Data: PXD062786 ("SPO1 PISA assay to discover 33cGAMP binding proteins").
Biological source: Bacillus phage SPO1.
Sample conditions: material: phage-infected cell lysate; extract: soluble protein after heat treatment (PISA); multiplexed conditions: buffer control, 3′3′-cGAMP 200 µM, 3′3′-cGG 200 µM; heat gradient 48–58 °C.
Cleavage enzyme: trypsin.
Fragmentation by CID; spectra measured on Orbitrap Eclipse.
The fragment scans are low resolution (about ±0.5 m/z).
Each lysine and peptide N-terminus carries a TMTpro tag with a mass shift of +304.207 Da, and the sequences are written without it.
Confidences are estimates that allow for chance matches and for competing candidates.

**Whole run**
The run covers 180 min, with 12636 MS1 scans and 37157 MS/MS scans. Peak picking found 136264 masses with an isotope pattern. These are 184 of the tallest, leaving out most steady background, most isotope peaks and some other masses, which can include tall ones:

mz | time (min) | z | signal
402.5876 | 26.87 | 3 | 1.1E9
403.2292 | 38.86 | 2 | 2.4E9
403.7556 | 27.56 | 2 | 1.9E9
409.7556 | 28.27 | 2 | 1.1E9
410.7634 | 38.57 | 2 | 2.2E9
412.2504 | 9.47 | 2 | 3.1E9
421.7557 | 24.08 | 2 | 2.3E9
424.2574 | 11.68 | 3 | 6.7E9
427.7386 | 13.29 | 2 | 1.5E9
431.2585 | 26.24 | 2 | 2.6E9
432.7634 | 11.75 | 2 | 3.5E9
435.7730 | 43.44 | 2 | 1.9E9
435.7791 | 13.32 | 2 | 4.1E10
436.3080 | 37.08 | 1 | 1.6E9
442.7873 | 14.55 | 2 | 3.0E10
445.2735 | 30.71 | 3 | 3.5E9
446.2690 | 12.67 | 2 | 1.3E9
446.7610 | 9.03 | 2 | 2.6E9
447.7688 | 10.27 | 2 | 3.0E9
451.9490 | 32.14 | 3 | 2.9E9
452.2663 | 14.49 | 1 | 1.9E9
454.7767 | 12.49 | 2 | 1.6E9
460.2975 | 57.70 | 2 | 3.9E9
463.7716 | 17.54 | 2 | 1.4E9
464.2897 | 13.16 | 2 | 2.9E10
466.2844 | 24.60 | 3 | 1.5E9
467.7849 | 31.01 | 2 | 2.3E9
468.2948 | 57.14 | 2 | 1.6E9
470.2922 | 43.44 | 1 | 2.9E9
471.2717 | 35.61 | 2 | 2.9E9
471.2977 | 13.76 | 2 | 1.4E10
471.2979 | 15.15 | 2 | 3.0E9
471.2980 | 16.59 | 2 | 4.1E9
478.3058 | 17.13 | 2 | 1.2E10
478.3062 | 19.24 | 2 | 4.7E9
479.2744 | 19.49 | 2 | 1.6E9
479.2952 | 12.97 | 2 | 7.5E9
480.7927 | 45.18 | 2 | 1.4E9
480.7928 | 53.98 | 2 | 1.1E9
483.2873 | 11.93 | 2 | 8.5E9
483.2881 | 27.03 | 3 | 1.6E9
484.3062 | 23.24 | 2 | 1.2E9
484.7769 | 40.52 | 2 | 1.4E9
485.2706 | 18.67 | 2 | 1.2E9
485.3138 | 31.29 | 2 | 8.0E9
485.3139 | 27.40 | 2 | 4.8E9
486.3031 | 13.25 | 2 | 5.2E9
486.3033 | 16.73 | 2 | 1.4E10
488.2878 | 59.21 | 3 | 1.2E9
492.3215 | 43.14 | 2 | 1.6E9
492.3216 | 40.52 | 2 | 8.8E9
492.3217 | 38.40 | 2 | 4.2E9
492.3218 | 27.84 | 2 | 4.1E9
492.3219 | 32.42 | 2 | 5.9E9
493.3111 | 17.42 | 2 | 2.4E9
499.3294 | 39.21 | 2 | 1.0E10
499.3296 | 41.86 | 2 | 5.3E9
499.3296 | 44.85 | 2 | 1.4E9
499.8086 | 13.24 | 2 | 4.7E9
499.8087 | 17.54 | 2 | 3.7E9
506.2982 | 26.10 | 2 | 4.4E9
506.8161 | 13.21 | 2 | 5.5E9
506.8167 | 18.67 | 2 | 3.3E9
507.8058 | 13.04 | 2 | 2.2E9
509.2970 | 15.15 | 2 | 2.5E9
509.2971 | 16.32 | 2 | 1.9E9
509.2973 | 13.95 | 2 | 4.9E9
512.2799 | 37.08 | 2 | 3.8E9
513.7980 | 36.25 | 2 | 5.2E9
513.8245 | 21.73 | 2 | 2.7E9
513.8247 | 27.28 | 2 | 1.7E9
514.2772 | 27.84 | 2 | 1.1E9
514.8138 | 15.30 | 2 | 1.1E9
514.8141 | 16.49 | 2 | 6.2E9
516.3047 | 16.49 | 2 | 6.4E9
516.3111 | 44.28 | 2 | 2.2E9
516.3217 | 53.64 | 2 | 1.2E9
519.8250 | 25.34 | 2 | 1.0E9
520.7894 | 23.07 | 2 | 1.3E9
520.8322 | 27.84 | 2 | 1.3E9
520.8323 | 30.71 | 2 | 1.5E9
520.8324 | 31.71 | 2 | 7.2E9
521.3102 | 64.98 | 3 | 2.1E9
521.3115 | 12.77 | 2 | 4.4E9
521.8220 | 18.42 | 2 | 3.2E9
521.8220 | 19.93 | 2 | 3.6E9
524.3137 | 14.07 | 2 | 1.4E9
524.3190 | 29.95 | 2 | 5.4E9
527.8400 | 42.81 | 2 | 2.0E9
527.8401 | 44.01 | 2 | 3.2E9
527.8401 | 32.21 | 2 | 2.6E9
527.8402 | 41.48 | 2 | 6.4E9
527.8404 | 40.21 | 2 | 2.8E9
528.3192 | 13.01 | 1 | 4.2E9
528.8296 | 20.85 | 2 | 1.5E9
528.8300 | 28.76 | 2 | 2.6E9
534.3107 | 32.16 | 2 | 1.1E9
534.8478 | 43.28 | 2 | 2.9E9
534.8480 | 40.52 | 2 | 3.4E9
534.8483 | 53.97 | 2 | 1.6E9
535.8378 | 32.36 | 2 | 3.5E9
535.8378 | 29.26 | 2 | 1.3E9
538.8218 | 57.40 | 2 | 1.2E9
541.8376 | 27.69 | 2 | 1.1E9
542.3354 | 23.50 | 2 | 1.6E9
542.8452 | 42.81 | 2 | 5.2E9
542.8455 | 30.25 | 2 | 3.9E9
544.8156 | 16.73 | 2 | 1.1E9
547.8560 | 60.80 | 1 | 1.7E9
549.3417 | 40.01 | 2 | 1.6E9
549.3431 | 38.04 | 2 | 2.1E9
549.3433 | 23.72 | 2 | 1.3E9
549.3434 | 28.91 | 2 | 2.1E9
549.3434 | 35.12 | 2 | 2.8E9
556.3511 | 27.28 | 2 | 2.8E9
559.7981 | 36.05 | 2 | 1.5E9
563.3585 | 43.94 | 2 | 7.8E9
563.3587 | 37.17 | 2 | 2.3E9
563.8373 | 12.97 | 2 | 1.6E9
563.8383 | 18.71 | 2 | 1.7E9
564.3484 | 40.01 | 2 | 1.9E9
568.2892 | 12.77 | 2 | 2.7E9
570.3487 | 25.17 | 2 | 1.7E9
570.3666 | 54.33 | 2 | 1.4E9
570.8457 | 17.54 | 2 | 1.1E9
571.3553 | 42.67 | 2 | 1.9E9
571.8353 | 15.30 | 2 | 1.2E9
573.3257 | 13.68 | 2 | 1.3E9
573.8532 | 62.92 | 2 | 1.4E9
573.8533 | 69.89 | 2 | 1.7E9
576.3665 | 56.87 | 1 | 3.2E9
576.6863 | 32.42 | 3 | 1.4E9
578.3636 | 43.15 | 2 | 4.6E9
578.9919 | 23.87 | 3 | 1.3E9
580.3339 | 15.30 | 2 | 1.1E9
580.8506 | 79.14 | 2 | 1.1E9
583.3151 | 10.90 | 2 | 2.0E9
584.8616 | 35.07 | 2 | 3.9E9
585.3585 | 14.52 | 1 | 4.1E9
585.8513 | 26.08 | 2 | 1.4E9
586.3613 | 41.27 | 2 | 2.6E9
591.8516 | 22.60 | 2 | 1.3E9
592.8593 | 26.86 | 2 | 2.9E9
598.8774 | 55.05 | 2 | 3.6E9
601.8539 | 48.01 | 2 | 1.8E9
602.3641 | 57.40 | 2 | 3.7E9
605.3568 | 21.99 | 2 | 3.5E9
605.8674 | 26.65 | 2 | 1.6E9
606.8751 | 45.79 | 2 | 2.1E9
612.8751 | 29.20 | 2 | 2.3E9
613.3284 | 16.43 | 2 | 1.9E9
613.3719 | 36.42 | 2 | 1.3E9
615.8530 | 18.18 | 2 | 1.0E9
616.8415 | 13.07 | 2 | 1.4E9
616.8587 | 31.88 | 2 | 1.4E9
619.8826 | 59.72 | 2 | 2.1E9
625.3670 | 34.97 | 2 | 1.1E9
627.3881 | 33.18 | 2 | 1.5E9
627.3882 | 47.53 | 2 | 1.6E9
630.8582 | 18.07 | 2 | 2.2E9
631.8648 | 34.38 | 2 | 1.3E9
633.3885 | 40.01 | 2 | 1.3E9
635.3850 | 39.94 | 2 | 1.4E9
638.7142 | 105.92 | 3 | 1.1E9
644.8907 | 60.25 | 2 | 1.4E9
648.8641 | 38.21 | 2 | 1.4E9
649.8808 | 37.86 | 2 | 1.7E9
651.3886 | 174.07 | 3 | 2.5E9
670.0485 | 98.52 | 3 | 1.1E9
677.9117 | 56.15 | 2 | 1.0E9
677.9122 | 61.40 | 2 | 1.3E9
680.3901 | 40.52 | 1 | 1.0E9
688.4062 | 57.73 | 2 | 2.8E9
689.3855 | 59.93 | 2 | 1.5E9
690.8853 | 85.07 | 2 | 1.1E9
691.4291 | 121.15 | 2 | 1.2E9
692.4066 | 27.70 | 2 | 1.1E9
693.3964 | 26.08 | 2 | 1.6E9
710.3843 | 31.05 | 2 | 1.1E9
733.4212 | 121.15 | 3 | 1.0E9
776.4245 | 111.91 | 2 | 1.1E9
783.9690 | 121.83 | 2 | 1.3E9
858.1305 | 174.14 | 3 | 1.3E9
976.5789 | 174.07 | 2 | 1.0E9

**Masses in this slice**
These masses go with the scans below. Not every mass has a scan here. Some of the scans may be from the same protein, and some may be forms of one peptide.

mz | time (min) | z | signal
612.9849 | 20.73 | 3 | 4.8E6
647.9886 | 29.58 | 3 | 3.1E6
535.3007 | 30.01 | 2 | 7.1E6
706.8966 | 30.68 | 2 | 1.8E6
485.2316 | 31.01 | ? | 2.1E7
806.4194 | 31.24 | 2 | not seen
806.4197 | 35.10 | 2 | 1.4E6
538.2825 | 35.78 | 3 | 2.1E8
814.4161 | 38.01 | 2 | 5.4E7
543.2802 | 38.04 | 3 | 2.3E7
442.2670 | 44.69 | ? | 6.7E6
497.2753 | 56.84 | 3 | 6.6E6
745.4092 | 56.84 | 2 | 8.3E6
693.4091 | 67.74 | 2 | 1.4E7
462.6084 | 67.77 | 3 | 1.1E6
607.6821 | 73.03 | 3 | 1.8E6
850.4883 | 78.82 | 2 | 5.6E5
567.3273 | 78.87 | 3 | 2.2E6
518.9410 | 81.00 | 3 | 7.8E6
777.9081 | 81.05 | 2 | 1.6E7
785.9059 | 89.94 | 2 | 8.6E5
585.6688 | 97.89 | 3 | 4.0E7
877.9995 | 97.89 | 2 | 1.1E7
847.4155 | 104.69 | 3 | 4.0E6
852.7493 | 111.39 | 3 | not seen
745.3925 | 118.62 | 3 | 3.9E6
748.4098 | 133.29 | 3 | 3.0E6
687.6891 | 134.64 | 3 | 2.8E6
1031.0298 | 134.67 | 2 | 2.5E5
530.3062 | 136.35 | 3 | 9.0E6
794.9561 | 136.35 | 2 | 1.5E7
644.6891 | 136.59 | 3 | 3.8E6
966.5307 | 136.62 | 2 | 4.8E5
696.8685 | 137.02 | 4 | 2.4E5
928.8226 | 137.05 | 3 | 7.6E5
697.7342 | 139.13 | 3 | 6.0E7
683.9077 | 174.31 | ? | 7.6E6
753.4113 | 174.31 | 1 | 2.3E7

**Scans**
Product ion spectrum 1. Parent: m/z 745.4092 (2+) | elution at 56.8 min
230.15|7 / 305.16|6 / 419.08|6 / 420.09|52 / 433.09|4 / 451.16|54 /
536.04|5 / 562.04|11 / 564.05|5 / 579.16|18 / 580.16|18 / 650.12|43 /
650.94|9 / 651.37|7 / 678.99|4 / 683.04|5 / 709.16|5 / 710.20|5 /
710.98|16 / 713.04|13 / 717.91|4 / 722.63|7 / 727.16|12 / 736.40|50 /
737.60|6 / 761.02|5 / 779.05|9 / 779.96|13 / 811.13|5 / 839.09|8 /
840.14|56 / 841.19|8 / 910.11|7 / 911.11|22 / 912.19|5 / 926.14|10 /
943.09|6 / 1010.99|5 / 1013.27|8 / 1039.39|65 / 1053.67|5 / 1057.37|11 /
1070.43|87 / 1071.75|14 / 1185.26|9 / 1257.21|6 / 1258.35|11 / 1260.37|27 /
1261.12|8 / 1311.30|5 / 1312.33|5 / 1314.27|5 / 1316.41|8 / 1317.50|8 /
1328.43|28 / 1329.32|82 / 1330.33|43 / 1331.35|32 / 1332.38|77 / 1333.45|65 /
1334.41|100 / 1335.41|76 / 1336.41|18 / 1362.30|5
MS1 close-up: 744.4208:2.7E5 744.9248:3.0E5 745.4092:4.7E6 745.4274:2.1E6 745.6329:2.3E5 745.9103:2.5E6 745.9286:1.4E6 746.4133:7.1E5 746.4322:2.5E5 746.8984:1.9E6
Peak annotations: y1 at 451.16 | y2 at 579.16 | y3 at 650.12 | y4 at 779.05 | y5 at 926.14 | y6 at 1013.27 | y7 at 1070.43 | b1 at 420.09 | b3 at 564.05 | b4 at 710.98 | b5 at 840.14 | b6 at 911.11 | b7 at 1039.39 | y1-H2O at 433.09 | y2-NH3 at 562.04 | a3 at 536.04 | p-H2O^2+ at 736.40 | y3 iso1 at 650.94 | b5 iso1 at 841.19 | b6 iso1 at 912.19
Sequence: DGSFEAQK
Confidence in the match: 99%
Competing matches: n/a

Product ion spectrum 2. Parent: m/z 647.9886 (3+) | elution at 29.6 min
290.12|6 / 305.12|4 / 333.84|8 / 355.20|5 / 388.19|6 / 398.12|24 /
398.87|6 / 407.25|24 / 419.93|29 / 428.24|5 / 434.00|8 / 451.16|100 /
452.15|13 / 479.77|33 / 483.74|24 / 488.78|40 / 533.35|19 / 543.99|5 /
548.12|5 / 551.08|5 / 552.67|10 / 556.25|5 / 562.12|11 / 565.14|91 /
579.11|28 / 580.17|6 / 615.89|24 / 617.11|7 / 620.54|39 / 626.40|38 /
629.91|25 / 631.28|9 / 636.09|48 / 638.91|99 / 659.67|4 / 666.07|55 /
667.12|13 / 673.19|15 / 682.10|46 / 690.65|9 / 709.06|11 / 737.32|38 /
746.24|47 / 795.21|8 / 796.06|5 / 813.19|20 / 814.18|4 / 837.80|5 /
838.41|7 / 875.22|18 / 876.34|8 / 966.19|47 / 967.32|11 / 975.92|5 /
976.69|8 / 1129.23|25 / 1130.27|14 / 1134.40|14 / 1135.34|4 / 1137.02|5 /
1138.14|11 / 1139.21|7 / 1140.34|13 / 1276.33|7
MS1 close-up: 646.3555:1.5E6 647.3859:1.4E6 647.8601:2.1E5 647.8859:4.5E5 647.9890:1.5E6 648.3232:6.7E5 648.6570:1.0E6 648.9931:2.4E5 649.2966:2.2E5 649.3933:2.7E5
Peak annotations: y1 at 451.16 | y2 at 579.11 | y2^2+ at 290.12 | y3 at 666.07 | y4 at 813.19 | y4^2+ at 407.25 | y5^2+ at 488.78 | y6^2+ at 552.67 | y8^2+ at 690.65 | b1 at 434.00 | b2 at 562.12 | b3 at 709.06 | b5 at 966.19 | b5^2+ at 483.74 | b6 at 1129.23 | b6^2+ at 565.14 | b7 at 1276.33 | b7^2+ at 638.91 | b8^2+ at 682.10 | b9^2+ at 746.24 | y4-H2O at 795.21 | b6-H2O^2+ at 556.25 | b8-H2O^2+ at 673.19 | b9-H2O^2+ at 737.32 | y1 iso1 at 452.15 | y2 iso1 at 580.17 | y3 iso1 at 667.12 | y4-H2O iso1 at 796.06 | y4 iso1 at 814.18 | b5 iso1 at 967.32 | b6 iso1 at 1130.27
Sequence: EQM[Oxidation]EQYM[Oxidation]SQK
Confidence in the match: 99%
Competing matches: n/a

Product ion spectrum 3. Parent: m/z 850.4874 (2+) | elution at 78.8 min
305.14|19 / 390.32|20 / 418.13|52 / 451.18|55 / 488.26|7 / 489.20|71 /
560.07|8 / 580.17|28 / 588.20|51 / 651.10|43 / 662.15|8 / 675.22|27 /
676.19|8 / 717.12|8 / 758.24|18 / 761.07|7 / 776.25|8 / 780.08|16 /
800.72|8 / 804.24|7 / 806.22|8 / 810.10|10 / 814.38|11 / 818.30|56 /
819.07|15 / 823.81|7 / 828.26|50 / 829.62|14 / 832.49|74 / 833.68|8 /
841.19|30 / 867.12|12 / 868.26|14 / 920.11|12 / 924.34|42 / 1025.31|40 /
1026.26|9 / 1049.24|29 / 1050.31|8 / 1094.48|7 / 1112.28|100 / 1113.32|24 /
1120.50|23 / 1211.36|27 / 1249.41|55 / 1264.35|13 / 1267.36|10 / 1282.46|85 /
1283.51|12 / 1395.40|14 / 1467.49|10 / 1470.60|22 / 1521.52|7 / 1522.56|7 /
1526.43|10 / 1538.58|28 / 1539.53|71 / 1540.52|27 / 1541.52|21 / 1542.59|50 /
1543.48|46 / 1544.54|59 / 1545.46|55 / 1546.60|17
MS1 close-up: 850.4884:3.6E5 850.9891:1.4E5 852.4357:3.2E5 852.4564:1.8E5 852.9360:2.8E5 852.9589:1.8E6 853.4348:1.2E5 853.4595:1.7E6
Peak annotations: y1 at 451.18 | y2 at 580.17 | y3 at 651.10 | y6 at 924.34 | y7 at 1025.31 | y8 at 1112.28 | y9 at 1211.36 | y10 at 1282.46 | b1 at 418.13 | b2 at 489.20 | b3 at 588.20 | b4 at 675.22 | b5 at 776.25 | b8 at 1049.24 | b9 at 1120.50 | b10 at 1249.41 | y8-H2O at 1094.48 | b5-H2O at 758.24 | a3 at 560.07 | p-H2O^2+ at 841.19 | b4 iso1 at 676.19 | y7 iso1 at 1026.26 | b8 iso1 at 1050.31 | y8 iso1 at 1113.32 | y10 iso1 at 1283.51
Sequence: LAVSTGSEAEK
Confidence in the match: 99%
Competing matches: n/a

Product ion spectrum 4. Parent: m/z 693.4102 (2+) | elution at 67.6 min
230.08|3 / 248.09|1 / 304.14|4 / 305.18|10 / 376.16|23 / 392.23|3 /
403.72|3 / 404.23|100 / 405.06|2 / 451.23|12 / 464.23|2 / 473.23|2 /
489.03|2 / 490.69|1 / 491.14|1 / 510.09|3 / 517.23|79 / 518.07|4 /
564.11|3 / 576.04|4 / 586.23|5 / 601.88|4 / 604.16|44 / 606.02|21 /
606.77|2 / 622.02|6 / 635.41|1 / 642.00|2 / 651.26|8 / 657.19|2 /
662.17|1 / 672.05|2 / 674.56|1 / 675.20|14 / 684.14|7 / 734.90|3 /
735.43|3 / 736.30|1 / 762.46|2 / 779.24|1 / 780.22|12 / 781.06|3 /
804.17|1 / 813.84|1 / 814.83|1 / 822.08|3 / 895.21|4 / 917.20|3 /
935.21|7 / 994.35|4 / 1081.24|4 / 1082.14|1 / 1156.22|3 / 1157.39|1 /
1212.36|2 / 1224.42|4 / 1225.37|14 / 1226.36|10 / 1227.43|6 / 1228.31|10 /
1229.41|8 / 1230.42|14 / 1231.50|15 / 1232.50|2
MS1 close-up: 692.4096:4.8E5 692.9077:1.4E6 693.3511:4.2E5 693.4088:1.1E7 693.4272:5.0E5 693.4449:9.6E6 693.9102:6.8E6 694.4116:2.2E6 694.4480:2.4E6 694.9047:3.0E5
Peak annotations: y1 at 451.23 | y2 at 564.11 | y3 at 651.26 | y4 at 780.22 | y5 at 895.21 | y6 at 994.35 | b1 at 392.23 | b3 at 606.02 | b5 at 822.08 | b6 at 935.21 | b2-H2O at 473.23 | b6-H2O at 917.20 | y4 iso1 at 781.06
Sequence: SVDESLK
Confidence in the match: 90%
Competing matches: n/a

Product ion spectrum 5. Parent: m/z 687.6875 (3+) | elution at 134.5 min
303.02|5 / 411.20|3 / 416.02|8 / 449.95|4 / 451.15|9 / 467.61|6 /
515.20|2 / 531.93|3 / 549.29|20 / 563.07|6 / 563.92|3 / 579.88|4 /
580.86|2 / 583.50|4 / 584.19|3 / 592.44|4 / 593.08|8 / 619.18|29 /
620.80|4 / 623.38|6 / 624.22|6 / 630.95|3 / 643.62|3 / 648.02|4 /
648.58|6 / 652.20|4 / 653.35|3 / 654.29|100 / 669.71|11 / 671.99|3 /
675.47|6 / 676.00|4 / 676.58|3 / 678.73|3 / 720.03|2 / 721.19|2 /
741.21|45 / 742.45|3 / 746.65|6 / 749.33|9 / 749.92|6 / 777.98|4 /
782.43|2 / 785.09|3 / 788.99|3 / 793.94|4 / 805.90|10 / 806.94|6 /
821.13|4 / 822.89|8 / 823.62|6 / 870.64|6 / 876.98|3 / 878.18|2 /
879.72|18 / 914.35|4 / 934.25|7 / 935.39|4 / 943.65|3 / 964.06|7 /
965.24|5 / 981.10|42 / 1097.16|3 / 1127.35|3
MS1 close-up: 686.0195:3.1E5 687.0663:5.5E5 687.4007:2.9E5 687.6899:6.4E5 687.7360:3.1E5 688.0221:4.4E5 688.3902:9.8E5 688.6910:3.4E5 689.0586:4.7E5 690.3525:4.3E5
Peak annotations: y2 at 303.02 | y3 at 416.02 | y4 at 563.07 | y9 at 1127.35 | b3 at 619.18 | b5 at 821.13 | b6 at 934.25 | b7^2+ at 549.29 | b13^2+ at 879.72 | y11-NH3^2+ or y11-H2O^2+ at 669.71 | b11-H2O^2+ or b11-NH3^2+ at 741.21 | b6 iso1 at 935.39
Sequence: SINSDLYSANEFIQR
Confidence in the match: 99%
Competing matches: n/a

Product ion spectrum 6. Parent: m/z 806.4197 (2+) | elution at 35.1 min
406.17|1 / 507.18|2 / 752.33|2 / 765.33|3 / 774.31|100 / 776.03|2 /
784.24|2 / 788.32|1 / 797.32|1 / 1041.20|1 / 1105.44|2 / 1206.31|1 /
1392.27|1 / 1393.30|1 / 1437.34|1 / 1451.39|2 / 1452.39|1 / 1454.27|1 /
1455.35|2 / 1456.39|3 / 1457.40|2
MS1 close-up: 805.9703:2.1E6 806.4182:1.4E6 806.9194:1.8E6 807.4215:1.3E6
Peak annotations: y10 at 1105.44 | b1 at 406.17 | b2 at 507.18
Sequence: TTPM[Oxidation]ANASTIER
Confidence in the match: 90%
Competing matches: n/a

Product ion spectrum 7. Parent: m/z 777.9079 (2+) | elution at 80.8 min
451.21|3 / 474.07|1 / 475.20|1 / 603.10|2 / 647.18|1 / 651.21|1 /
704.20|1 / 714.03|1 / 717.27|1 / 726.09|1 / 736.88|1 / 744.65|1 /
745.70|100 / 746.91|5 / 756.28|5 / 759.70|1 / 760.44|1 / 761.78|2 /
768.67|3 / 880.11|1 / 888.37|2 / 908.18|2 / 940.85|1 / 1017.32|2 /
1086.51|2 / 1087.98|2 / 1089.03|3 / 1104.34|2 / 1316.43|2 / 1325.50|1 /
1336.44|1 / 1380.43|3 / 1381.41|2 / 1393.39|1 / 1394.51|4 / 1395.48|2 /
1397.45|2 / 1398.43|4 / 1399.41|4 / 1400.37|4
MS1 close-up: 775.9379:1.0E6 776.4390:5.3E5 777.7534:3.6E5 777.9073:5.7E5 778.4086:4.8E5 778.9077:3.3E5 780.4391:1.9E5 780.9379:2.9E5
Peak annotations: b7 at 1017.32 | b10 at 1380.43 | p-H2O^2+ at 768.67 | b10 iso1 at 1381.41
Sequence: GIQTALEM[Oxidation]TDR
Confidence in the match: 90%
Competing matches: n/a

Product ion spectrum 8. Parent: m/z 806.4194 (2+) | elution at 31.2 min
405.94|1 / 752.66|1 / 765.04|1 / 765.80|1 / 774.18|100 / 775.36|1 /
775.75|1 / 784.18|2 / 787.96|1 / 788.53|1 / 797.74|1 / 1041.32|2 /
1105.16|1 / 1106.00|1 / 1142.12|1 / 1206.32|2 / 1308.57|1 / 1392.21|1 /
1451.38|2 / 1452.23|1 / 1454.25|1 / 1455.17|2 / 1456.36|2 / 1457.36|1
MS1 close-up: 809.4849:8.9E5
Peak annotations: none
Sequence: TTPM[Oxidation]ANASTIER
Confidence in the match: 90%
Competing matches: n/a

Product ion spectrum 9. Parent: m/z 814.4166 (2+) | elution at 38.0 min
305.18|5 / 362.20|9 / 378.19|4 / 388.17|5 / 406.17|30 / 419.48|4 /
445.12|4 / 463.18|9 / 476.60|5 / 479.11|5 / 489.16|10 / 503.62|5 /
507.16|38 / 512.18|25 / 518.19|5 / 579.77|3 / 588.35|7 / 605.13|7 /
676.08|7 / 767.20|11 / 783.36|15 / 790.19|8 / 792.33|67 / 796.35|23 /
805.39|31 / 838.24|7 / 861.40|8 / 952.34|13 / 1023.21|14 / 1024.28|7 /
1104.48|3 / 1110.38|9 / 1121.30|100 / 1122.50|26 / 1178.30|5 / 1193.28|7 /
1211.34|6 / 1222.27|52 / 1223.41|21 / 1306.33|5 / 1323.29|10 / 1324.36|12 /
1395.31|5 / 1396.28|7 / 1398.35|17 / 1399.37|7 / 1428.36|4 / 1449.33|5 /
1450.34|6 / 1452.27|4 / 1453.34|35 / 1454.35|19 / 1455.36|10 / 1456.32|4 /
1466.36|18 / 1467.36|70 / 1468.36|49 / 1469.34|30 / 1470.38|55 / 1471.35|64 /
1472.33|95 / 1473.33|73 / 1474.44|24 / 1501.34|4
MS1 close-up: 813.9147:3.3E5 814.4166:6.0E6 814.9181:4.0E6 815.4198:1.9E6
Against scan 6, the neutral mass is about 15.99 Da heavier. The peaks in common include that scan's b1 and b2. Moved by the same mass: scan 6's y10 to 1121.30.
Peak annotations: y4 at 518.19 | y5 at 605.13 | y6 at 676.08 | y7 at 790.19 | y8 at 861.40 | y10 at 1121.30 | y11 at 1222.27 | b1 at 406.17 | b2 at 507.16 | b4 at 767.20 | b5 at 838.24 | b6 at 952.34 | b7 at 1023.21 | b8 at 1110.38 | b9 at 1211.34 | b10 at 1324.36 | b11 at 1453.34 | b2-H2O at 489.16 | b9-H2O at 1193.28 | b10-H2O at 1306.33 | a1 at 378.19 | a2 at 479.11 | p-H2O^2+ at 805.39 | y10 iso1 at 1122.50 | y11 iso1 at 1223.41 | b11 iso1 at 1454.35
Sequence: TTPM[Dioxidation]ANASTIER
Confidence in the match: 90%
Competing matches: n/a

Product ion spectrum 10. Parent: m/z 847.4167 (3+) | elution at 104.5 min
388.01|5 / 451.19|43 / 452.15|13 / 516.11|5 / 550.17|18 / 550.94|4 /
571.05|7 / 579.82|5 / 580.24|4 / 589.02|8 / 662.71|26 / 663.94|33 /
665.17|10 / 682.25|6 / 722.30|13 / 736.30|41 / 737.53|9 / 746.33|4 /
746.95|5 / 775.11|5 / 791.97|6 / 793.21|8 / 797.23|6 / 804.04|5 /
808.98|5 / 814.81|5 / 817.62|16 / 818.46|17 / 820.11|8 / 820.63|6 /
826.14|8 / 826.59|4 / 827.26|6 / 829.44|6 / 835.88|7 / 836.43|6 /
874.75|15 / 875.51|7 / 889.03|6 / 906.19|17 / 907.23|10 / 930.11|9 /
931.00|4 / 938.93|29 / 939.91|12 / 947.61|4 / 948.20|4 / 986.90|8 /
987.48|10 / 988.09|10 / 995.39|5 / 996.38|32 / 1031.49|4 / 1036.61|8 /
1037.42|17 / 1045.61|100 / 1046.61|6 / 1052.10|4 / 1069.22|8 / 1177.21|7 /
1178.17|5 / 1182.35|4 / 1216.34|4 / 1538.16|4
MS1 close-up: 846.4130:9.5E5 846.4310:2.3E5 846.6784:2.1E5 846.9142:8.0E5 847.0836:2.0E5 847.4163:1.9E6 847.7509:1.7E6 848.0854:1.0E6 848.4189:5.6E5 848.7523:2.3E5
Peak annotations: y1 at 451.19 | y2 at 550.17 | y3 at 663.94 | y5 at 906.19 | y6 at 1069.22 | y7 at 1216.34 | y8^2+ at 682.25 | y9^2+ at 746.33 | b2 at 571.05 | b5 at 948.20 | b7 at 1177.21 | b7^2+ at 589.02 | b8^2+ at 662.71 | b9^2+ at 736.30 | b10^2+ at 817.62 | b11^2+ at 874.75 | b12^2+ at 938.93 | b13^2+ at 996.38 | b14^2+ at 1045.61 | b14-H2O^2+ or b14-NH3^2+ at 1036.61 | y1 iso1 at 452.15 | y5 iso1 at 907.23 | b7 iso1 at 1178.17
Sequence: HEDDFTQM[Oxidation]FYNQNVK
Confidence in the match: 99%
Competing matches: n/a

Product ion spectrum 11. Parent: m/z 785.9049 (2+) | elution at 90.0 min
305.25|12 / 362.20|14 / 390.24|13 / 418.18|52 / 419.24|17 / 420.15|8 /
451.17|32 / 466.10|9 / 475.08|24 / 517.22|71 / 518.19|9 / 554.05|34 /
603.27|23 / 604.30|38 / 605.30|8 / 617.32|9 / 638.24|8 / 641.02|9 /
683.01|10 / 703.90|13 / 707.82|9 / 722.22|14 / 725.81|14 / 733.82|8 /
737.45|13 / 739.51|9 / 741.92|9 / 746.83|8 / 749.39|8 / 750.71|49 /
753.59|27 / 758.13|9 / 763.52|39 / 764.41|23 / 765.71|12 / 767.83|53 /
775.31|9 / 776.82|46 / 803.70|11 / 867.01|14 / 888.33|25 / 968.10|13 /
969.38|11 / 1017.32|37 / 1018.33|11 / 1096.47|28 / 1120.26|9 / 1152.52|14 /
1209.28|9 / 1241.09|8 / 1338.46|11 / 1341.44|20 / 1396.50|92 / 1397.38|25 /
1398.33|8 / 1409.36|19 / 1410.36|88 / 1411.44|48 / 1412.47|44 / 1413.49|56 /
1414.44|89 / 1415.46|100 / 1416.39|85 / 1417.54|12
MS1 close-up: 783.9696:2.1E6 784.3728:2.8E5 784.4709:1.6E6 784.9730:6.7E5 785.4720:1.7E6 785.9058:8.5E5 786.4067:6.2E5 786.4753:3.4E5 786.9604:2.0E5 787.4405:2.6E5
Peak annotations: y4 at 554.05 | y5 at 683.01 | y7 at 867.01 | y8 at 968.10 | y9 at 1096.47 | y10 at 1209.28 | b1 at 362.20 | b2 at 475.08 | b3 at 603.27 | b5 at 775.31 | b6 at 888.33 | b7 at 1017.32 | b10 at 1396.50 | b5-NH3 at 758.13 | p-H2O^2+ at 776.82 | b7 iso1 at 1018.33 | b10 iso1 at 1397.38
Sequence: GIQTALEM[Dioxidation]TDR
Confidence in the match: 85%
Competing matches: n/a

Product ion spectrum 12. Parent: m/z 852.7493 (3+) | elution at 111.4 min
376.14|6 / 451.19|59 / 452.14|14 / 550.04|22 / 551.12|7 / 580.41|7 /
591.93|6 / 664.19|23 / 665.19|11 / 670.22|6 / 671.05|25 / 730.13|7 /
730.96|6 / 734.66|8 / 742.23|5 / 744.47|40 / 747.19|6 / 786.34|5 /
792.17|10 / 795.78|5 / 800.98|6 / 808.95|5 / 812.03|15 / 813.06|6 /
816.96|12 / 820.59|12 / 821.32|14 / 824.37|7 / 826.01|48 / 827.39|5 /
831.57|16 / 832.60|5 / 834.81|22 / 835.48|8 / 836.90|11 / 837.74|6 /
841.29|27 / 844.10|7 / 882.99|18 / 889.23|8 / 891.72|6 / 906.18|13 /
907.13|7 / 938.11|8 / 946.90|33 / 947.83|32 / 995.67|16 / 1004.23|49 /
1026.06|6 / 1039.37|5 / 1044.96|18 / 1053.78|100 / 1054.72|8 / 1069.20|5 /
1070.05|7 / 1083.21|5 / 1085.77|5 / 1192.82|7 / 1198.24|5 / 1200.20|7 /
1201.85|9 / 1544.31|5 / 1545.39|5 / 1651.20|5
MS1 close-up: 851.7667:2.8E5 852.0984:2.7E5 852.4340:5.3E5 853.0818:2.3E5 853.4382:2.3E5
Relative to scan 10, the neutral mass is about 16.00 Da heavier. Shared peaks include scan 10's y1, y2, y3, y5 and y6. Shifted by that mass, divided by the ion's charge: scan 10's b8^2+ to 671.05, b9^2+ to 744.47, b10^2+ to 826.01, b11^2+ to 882.99, b12^2+ to 946.90.
Peak annotations: y1 at 451.19 | y2 at 550.04 | y3 at 664.19 | y4 at 792.17 | y5 at 906.18 | y6 at 1069.20 | b4 at 800.98 | b8^2+ at 671.05 | b9^2+ at 744.47 | b10^2+ at 826.01 | b11^2+ at 882.99 | b12^2+ at 946.90 | b13^2+ at 1004.23 | b14^2+ at 1053.78 | y5-NH3 at 889.23 | y10-H2O^2+ at 795.78 | b10-H2O^2+ or b10-NH3^2+ at 816.96 | y1 iso1 at 452.14 | y2 iso1 at 551.12 | y3 iso1 at 665.19 | y5 iso1 at 907.13
Sequence: HEDDFTQM[Dioxidation]FYNQNVK
Confidence in the match: 85%
Competing matches: n/a

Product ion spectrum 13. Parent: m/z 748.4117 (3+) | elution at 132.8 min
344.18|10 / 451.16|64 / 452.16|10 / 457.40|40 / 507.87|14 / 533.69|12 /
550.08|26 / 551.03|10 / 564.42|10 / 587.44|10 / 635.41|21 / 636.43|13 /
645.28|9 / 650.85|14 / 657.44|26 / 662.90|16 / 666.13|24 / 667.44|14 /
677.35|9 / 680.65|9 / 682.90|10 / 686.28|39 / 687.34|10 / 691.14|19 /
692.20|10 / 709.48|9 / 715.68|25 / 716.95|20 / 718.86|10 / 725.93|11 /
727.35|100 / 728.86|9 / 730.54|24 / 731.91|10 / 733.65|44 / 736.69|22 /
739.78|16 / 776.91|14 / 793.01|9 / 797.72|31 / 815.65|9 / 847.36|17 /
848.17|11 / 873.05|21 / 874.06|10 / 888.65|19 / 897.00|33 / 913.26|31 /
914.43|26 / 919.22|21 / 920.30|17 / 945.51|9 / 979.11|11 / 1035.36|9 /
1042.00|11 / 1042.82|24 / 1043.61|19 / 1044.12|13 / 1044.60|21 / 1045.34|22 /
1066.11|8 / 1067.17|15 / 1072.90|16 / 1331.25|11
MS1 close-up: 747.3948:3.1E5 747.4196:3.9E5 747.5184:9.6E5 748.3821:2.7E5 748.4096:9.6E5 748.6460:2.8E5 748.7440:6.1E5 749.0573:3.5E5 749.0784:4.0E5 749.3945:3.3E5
Peak annotations: y1 at 451.16 | y2 at 550.08 | y3^2+ at 344.18 | y5 at 913.26 | y5^2+ at 457.40 | y8^2+ at 662.90 | y9^2+ at 727.35 | y10^2+ at 776.91 | b4 at 691.14 | b6 at 919.22 | b7^2+ at 533.69 | b9^2+ at 666.13 | b12^2+ at 847.36 | b13^2+ at 897.00 | y1 iso1 at 452.16 | y2 iso1 at 551.03 | b4 iso1 at 692.20
Sequence: GITDVEFYTPEHVK
Confidence in the match: 99%
Competing matches: n/a

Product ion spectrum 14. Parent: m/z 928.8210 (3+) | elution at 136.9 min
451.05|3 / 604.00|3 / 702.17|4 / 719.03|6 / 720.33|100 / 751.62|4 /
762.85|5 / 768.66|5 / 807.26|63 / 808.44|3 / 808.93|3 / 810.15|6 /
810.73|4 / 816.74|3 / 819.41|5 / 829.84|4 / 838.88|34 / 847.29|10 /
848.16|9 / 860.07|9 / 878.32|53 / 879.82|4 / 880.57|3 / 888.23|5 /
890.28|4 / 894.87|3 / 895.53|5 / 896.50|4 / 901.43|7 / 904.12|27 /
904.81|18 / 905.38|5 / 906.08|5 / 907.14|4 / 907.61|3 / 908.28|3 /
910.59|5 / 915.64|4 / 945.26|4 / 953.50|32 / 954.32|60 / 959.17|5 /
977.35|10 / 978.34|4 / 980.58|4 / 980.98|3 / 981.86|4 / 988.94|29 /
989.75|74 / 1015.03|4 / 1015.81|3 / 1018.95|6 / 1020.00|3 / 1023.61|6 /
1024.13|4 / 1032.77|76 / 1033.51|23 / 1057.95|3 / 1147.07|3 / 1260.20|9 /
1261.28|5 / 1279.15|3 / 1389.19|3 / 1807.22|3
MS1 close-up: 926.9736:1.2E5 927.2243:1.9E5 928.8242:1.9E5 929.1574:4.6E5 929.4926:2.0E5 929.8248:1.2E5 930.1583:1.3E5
Peak annotations: y1 at 451.05 | y4 at 720.33 | y5 at 807.26 | y6 at 878.32 | y7 at 977.35 | y12^2+ at 762.85 | b11^2+ at 768.66 | b14^2+ at 904.12 | b15^2+ at 954.32 | b16^2+ at 989.75 | b17^2+ at 1032.77 | y4-H2O at 702.17 | b13-H2O^2+ at 838.88 | y5 iso1 at 808.44 | y7 iso1 at 978.34
Sequence: SVLNGQDEIEM[Oxidation]TGLVASPDGK
Confidence in the match: 90%
Competing matches: n/a

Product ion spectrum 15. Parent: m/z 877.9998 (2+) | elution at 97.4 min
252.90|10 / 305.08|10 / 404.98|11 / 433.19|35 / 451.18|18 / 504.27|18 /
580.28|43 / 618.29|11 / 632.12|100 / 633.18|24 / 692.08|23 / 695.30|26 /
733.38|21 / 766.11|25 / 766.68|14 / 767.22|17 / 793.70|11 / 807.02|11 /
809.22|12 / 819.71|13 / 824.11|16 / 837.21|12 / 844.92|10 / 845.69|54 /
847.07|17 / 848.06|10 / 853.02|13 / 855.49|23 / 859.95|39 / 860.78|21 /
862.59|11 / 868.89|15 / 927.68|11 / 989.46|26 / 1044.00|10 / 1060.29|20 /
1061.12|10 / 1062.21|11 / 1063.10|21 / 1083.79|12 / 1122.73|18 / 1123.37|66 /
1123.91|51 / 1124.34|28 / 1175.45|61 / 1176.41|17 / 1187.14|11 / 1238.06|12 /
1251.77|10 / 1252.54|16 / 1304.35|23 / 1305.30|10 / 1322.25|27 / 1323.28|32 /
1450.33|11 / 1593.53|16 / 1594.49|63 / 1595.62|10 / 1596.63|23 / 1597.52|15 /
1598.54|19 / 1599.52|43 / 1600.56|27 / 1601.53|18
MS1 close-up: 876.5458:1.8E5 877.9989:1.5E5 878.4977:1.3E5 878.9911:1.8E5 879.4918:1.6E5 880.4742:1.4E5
Peak annotations: y1 at 451.18 | y2 at 580.28 | y3 at 695.30 | y4 at 766.11 | y7 at 1123.37 | b1 at 433.19 | b2 at 504.27 | b3 at 632.12 | b6 at 989.46 | b7 at 1060.29 | b8 at 1175.45 | a1 at 404.98 | p-H2O^2+ at 868.89 | b3 iso1 at 633.18 | b7 iso1 at 1061.12 | b8 iso1 at 1176.41
Sequence: QAQPFLADEK
Confidence in the match: 99%
Competing matches: n/a

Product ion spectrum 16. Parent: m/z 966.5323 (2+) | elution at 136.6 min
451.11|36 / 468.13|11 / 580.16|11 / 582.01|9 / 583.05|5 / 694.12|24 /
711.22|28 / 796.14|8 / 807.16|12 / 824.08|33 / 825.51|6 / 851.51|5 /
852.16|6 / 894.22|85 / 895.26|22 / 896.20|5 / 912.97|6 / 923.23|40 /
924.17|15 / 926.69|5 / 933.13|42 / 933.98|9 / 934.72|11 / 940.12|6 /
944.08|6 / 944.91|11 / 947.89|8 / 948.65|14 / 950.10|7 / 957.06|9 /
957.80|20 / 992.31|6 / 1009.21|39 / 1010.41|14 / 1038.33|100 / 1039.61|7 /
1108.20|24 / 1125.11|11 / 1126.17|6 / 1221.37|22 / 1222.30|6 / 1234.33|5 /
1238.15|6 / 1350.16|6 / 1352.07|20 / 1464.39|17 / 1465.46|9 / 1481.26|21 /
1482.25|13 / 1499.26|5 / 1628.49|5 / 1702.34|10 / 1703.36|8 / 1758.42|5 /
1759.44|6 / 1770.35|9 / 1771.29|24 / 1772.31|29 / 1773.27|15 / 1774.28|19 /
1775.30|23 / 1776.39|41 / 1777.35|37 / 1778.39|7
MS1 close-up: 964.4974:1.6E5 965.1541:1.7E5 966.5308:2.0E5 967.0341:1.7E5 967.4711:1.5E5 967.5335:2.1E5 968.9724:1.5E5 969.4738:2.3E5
Peak annotations: y1 at 451.11 | y2 at 580.16 | y5 at 894.22 | y6 at 1009.21 | y8 at 1221.37 | b1 at 468.13 | b2 at 582.01 | b3 at 711.22 | b4 at 824.08 | b5 at 923.23 | b6 at 1038.33 | b7 at 1125.11 | b10 at 1481.26 | y6-NH3 at 992.31 | a4 at 796.14 | y3 or b3-NH3 at 694.12 | y4 or b4-NH3 at 807.16 | y7 or b7-NH3 at 1108.20 | y10 or b10-NH3 at 1464.39 | p-H2O^2+ at 957.06 | y5 iso1 at 895.26 | b5 iso1 at 924.17 | y6 iso1 at 1010.41 | b7 iso1 at 1126.17 | y8 iso1 at 1222.30 | b10 iso1 at 1482.25
Sequence: YNELVDSLNEK
Confidence in the match: 99%
Competing matches: n/a

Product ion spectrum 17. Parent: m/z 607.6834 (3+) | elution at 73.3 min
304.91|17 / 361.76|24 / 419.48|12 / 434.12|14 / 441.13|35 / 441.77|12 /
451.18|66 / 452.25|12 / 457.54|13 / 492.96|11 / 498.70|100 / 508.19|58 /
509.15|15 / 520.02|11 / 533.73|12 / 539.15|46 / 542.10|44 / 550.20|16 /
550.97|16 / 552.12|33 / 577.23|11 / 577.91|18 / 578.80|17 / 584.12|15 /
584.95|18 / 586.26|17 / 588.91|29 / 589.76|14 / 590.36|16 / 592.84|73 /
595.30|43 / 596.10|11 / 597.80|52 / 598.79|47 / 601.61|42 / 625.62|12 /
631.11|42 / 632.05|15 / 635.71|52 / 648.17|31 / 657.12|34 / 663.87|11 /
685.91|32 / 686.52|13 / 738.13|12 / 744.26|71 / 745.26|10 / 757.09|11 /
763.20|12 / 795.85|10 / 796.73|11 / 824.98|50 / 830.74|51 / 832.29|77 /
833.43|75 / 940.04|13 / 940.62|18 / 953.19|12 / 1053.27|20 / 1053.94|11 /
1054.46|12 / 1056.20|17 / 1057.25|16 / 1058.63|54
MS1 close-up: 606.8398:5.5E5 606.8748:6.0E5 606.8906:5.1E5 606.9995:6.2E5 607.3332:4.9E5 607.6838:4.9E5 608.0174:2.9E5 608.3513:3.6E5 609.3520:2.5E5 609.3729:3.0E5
Peak annotations: y1 at 451.18 | y2 at 508.19 | y4 at 738.13 | y7^2+ at 539.15 | b3 at 631.11 | b4 at 744.26 | b5^2+ at 441.13 | b6^2+ at 498.70 | b7^2+ at 542.10 | b9^2+ at 657.12 | b10^2+ at 685.91 | y1-NH3 at 434.12 | p-H2O^3+ at 601.61 | y1 iso1 at 452.25 | y2 iso1 at 509.15 | b3 iso1 at 632.05 | b4 iso1 at 745.26
Sequence: NLVLHDSETGK
Confidence in the match: 99%
Competing matches: n/a

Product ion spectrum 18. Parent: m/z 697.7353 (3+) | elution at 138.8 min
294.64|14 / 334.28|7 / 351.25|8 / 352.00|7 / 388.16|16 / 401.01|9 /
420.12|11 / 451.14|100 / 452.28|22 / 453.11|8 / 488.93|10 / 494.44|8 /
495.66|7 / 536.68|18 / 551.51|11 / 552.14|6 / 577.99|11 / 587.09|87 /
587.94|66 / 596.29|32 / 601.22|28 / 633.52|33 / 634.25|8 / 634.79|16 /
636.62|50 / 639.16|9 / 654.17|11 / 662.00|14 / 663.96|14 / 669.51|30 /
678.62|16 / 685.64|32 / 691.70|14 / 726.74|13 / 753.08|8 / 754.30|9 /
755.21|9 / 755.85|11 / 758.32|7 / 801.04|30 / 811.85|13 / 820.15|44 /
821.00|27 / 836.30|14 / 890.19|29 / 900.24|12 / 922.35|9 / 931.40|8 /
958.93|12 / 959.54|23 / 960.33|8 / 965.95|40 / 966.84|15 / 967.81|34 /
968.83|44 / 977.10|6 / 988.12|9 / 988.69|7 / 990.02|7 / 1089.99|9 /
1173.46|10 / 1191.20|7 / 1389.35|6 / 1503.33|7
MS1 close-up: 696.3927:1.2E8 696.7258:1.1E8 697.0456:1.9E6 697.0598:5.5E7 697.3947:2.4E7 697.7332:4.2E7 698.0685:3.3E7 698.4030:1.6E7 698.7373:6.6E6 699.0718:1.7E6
Peak annotations: y1 at 451.14 | y2^2+ at 294.64 | y4 at 801.04 | y5 at 900.24 | y6^3+ at 334.28 | y8^2+ at 601.22 | y12^2+ at 836.30 | b1 at 420.12 | b3 at 662.00 | b4^2+ at 388.16 | b5 at 890.19 | b6 at 977.10 | b6^2+ at 488.93 | b8 at 1191.20 | b8^2+ at 596.29 | b10 at 1389.35 | b11 at 1503.33 | b7-H2O^2+ at 536.68 | b8-H2O^2+ at 587.09 | b9-H2O^2+ at 636.62 | b12-H2O^2+ at 811.85 | y4^2+ or y8^3+ at 401.01 | p-H2O^3+ at 691.70 | y1 iso1 at 452.28
Sequence: DLELDSLTVVNHK
Confidence in the match: 99%
Competing matches: n/a

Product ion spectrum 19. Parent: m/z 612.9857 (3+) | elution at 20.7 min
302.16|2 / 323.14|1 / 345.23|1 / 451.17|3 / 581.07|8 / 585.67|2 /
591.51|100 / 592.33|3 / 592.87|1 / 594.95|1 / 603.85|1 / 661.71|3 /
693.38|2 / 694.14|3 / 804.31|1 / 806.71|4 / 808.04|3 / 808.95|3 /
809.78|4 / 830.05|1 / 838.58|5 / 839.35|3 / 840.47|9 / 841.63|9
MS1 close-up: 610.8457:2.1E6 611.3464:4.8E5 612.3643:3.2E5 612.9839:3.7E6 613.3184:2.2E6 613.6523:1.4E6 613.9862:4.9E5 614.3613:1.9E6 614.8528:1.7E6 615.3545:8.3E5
Peak annotations: none
Sequence: not identified

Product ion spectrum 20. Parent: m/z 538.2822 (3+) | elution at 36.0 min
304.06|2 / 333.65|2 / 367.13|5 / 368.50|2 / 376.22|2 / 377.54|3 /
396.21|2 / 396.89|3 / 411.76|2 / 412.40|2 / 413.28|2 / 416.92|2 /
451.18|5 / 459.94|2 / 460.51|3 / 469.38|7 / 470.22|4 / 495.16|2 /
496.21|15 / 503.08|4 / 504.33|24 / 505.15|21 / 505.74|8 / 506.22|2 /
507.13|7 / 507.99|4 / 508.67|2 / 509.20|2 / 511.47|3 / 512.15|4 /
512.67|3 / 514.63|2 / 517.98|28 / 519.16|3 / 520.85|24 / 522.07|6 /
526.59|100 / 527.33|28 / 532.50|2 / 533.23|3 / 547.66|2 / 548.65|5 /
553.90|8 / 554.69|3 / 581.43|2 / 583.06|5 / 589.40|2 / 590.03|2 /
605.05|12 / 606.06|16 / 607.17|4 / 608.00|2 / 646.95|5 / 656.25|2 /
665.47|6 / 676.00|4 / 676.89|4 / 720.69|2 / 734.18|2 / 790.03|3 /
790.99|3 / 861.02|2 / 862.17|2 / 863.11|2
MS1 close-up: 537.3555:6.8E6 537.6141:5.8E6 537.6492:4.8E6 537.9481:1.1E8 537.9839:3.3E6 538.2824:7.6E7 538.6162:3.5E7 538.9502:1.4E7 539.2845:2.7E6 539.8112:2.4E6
Peak annotations: y2 at 304.06 | y4 at 517.98 | y5 at 605.05 | b2 at 507.13 | b7^2+ or y9^2+ at 504.33 | y4 iso1 at 519.16
Sequence: TTPM[Oxidation]ANASTIER via the M+1 peak
Confidence in the match: 99%
Competing matches: n/a

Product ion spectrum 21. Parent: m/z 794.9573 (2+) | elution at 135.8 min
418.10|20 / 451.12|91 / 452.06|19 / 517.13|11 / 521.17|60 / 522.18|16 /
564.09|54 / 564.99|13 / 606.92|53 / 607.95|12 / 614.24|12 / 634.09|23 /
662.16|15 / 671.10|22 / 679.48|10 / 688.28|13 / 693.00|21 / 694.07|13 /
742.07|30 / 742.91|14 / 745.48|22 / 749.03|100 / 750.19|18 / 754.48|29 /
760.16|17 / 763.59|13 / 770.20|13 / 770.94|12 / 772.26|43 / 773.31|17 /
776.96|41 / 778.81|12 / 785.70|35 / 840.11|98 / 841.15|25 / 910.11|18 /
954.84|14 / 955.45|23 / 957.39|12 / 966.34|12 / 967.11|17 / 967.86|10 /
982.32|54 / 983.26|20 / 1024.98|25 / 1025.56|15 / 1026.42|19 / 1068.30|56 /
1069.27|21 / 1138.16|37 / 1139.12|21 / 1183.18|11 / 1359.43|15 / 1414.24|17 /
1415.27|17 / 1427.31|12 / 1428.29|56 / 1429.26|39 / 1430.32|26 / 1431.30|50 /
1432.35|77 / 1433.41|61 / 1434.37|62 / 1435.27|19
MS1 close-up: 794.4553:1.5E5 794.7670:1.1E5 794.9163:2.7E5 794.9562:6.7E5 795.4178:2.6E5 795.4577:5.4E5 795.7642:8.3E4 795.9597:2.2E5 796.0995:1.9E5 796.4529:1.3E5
Peak annotations: y1 at 451.12 | y2 at 564.09 | y3 at 693.00 | y4 at 840.11 | y5 at 955.45 | y6 at 1068.30 | y7 at 1183.18 | b2 at 521.17 | b3 at 634.09 | b4 at 749.03 | b7 at 1138.16 | p-H2O^2+ at 785.70 | y1 iso1 at 452.06 | b2 iso1 at 522.18 | y2 iso1 at 564.99 | b4 iso1 at 750.19 | y4 iso1 at 841.15 | y6 iso1 at 1069.27 | b7 iso1 at 1139.12
Sequence: TDIDFELK
Confidence in the match: 99%
Competing matches: n/a

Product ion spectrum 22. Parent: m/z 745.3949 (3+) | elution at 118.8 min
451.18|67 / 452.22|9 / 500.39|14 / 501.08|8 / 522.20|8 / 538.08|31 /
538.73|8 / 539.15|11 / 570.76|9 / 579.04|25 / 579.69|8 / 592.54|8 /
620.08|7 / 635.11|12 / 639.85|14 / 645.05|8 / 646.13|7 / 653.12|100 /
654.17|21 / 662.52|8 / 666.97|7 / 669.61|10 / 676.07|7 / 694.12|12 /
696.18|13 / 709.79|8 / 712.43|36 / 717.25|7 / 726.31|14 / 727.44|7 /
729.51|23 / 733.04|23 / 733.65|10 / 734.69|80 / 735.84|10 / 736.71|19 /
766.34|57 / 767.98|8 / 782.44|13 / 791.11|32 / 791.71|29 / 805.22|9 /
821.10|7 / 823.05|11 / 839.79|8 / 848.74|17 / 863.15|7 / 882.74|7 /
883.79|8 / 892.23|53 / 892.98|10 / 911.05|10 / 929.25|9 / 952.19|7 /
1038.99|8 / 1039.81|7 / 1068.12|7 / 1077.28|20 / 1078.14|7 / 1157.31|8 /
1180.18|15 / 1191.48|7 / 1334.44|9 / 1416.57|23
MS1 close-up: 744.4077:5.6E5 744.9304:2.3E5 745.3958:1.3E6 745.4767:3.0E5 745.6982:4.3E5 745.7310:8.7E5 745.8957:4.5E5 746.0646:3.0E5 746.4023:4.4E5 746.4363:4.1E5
Peak annotations: y1 at 451.18 | y2 at 538.08 | y3 at 653.12 | y4 at 766.34 | y5 at 929.25 | y6^2+ at 522.20 | y7 at 1157.31 | y7^2+ at 579.04 | b5 at 863.15 | b7 at 1077.28 | b8 at 1191.48 | b10^2+ at 734.69 | b11^2+ at 791.11 | b12^2+ at 848.74 | b13^2+ at 892.23 | y3-H2O at 635.11 | b4-H2O at 717.25 | b11-H2O^2+ at 782.44 | b12-H2O^2+ at 839.79 | y1 iso1 at 452.22 | y3 iso1 at 654.17 | b7 iso1 at 1078.14
Sequence: TVTEQDVNNYLDSK
Confidence in the match: 99%
Competing matches: n/a

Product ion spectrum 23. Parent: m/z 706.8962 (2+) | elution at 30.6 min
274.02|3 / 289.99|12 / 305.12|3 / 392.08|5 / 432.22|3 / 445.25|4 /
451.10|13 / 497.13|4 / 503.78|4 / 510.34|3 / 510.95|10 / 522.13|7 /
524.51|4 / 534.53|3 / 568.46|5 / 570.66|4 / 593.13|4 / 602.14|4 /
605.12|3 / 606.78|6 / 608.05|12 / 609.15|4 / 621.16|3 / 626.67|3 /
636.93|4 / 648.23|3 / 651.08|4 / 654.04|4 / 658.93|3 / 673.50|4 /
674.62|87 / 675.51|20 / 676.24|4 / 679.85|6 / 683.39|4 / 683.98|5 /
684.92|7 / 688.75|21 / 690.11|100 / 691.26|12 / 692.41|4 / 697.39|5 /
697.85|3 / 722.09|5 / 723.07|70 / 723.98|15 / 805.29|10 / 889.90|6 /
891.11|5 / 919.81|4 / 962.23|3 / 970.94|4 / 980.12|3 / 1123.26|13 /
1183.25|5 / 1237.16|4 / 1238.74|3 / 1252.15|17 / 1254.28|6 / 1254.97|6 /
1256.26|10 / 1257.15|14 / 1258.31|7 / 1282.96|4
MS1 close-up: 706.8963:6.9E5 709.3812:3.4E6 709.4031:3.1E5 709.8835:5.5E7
Peak annotations: y1 at 451.10 | y2 at 522.13 | y3 at 593.13 | y4 at 690.11 | y5 at 805.29 | y7^2+ at 510.95 | b1 at 392.08 | b3 at 608.05 | b4 at 723.07 | b7 at 962.23 | b3 iso1 at 609.15 | y4 iso1 at 691.26 | b4 iso1 at 723.98
Sequence: STDDPAAK
Confidence in the match: 98%
Competing matches: n/a

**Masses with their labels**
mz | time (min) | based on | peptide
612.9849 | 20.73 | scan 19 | unknown
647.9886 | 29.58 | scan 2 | EQM[Oxidation]EQYM[Oxidation]SQK
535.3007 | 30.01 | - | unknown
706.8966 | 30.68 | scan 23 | STDDPAAK
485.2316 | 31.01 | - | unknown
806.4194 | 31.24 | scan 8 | TTPM[Oxidation]ANASTIER
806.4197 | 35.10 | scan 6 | TTPM[Oxidation]ANASTIER
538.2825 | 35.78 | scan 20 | TTPM[Oxidation]ANASTIER via the M+1 peak
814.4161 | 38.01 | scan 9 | TTPM[Dioxidation]ANASTIER
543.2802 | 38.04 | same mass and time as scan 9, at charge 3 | TTPM[Dioxidation]ANASTIER
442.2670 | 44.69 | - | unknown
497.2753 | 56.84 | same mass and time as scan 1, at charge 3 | DGSFEAQK
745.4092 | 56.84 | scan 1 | DGSFEAQK
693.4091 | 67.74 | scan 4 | SVDESLK
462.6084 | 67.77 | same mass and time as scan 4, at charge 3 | SVDESLK
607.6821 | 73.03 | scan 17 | NLVLHDSETGK
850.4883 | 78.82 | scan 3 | LAVSTGSEAEK
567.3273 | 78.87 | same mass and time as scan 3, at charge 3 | LAVSTGSEAEK
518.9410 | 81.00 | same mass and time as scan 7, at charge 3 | GIQTALEM[Oxidation]TDR
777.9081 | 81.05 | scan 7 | GIQTALEM[Oxidation]TDR
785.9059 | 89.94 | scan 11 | GIQTALEM[Dioxidation]TDR
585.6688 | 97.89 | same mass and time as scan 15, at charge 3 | QAQPFLADEK
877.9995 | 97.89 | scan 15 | QAQPFLADEK
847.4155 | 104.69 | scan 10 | HEDDFTQM[Oxidation]FYNQNVK
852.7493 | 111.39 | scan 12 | HEDDFTQM[Dioxidation]FYNQNVK
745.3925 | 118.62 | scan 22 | TVTEQDVNNYLDSK
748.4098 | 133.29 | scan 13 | GITDVEFYTPEHVK
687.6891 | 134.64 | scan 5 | SINSDLYSANEFIQR
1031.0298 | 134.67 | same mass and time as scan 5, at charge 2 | SINSDLYSANEFIQR
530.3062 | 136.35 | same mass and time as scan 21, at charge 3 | TDIDFELK
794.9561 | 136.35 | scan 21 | TDIDFELK
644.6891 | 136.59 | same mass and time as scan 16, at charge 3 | YNELVDSLNEK
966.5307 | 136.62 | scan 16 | YNELVDSLNEK
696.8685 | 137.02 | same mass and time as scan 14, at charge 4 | SVLNGQDEIEM[Oxidation]TGLVASPDGK
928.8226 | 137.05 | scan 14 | SVLNGQDEIEM[Oxidation]TGLVASPDGK
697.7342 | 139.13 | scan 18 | DLELDSLTVVNHK
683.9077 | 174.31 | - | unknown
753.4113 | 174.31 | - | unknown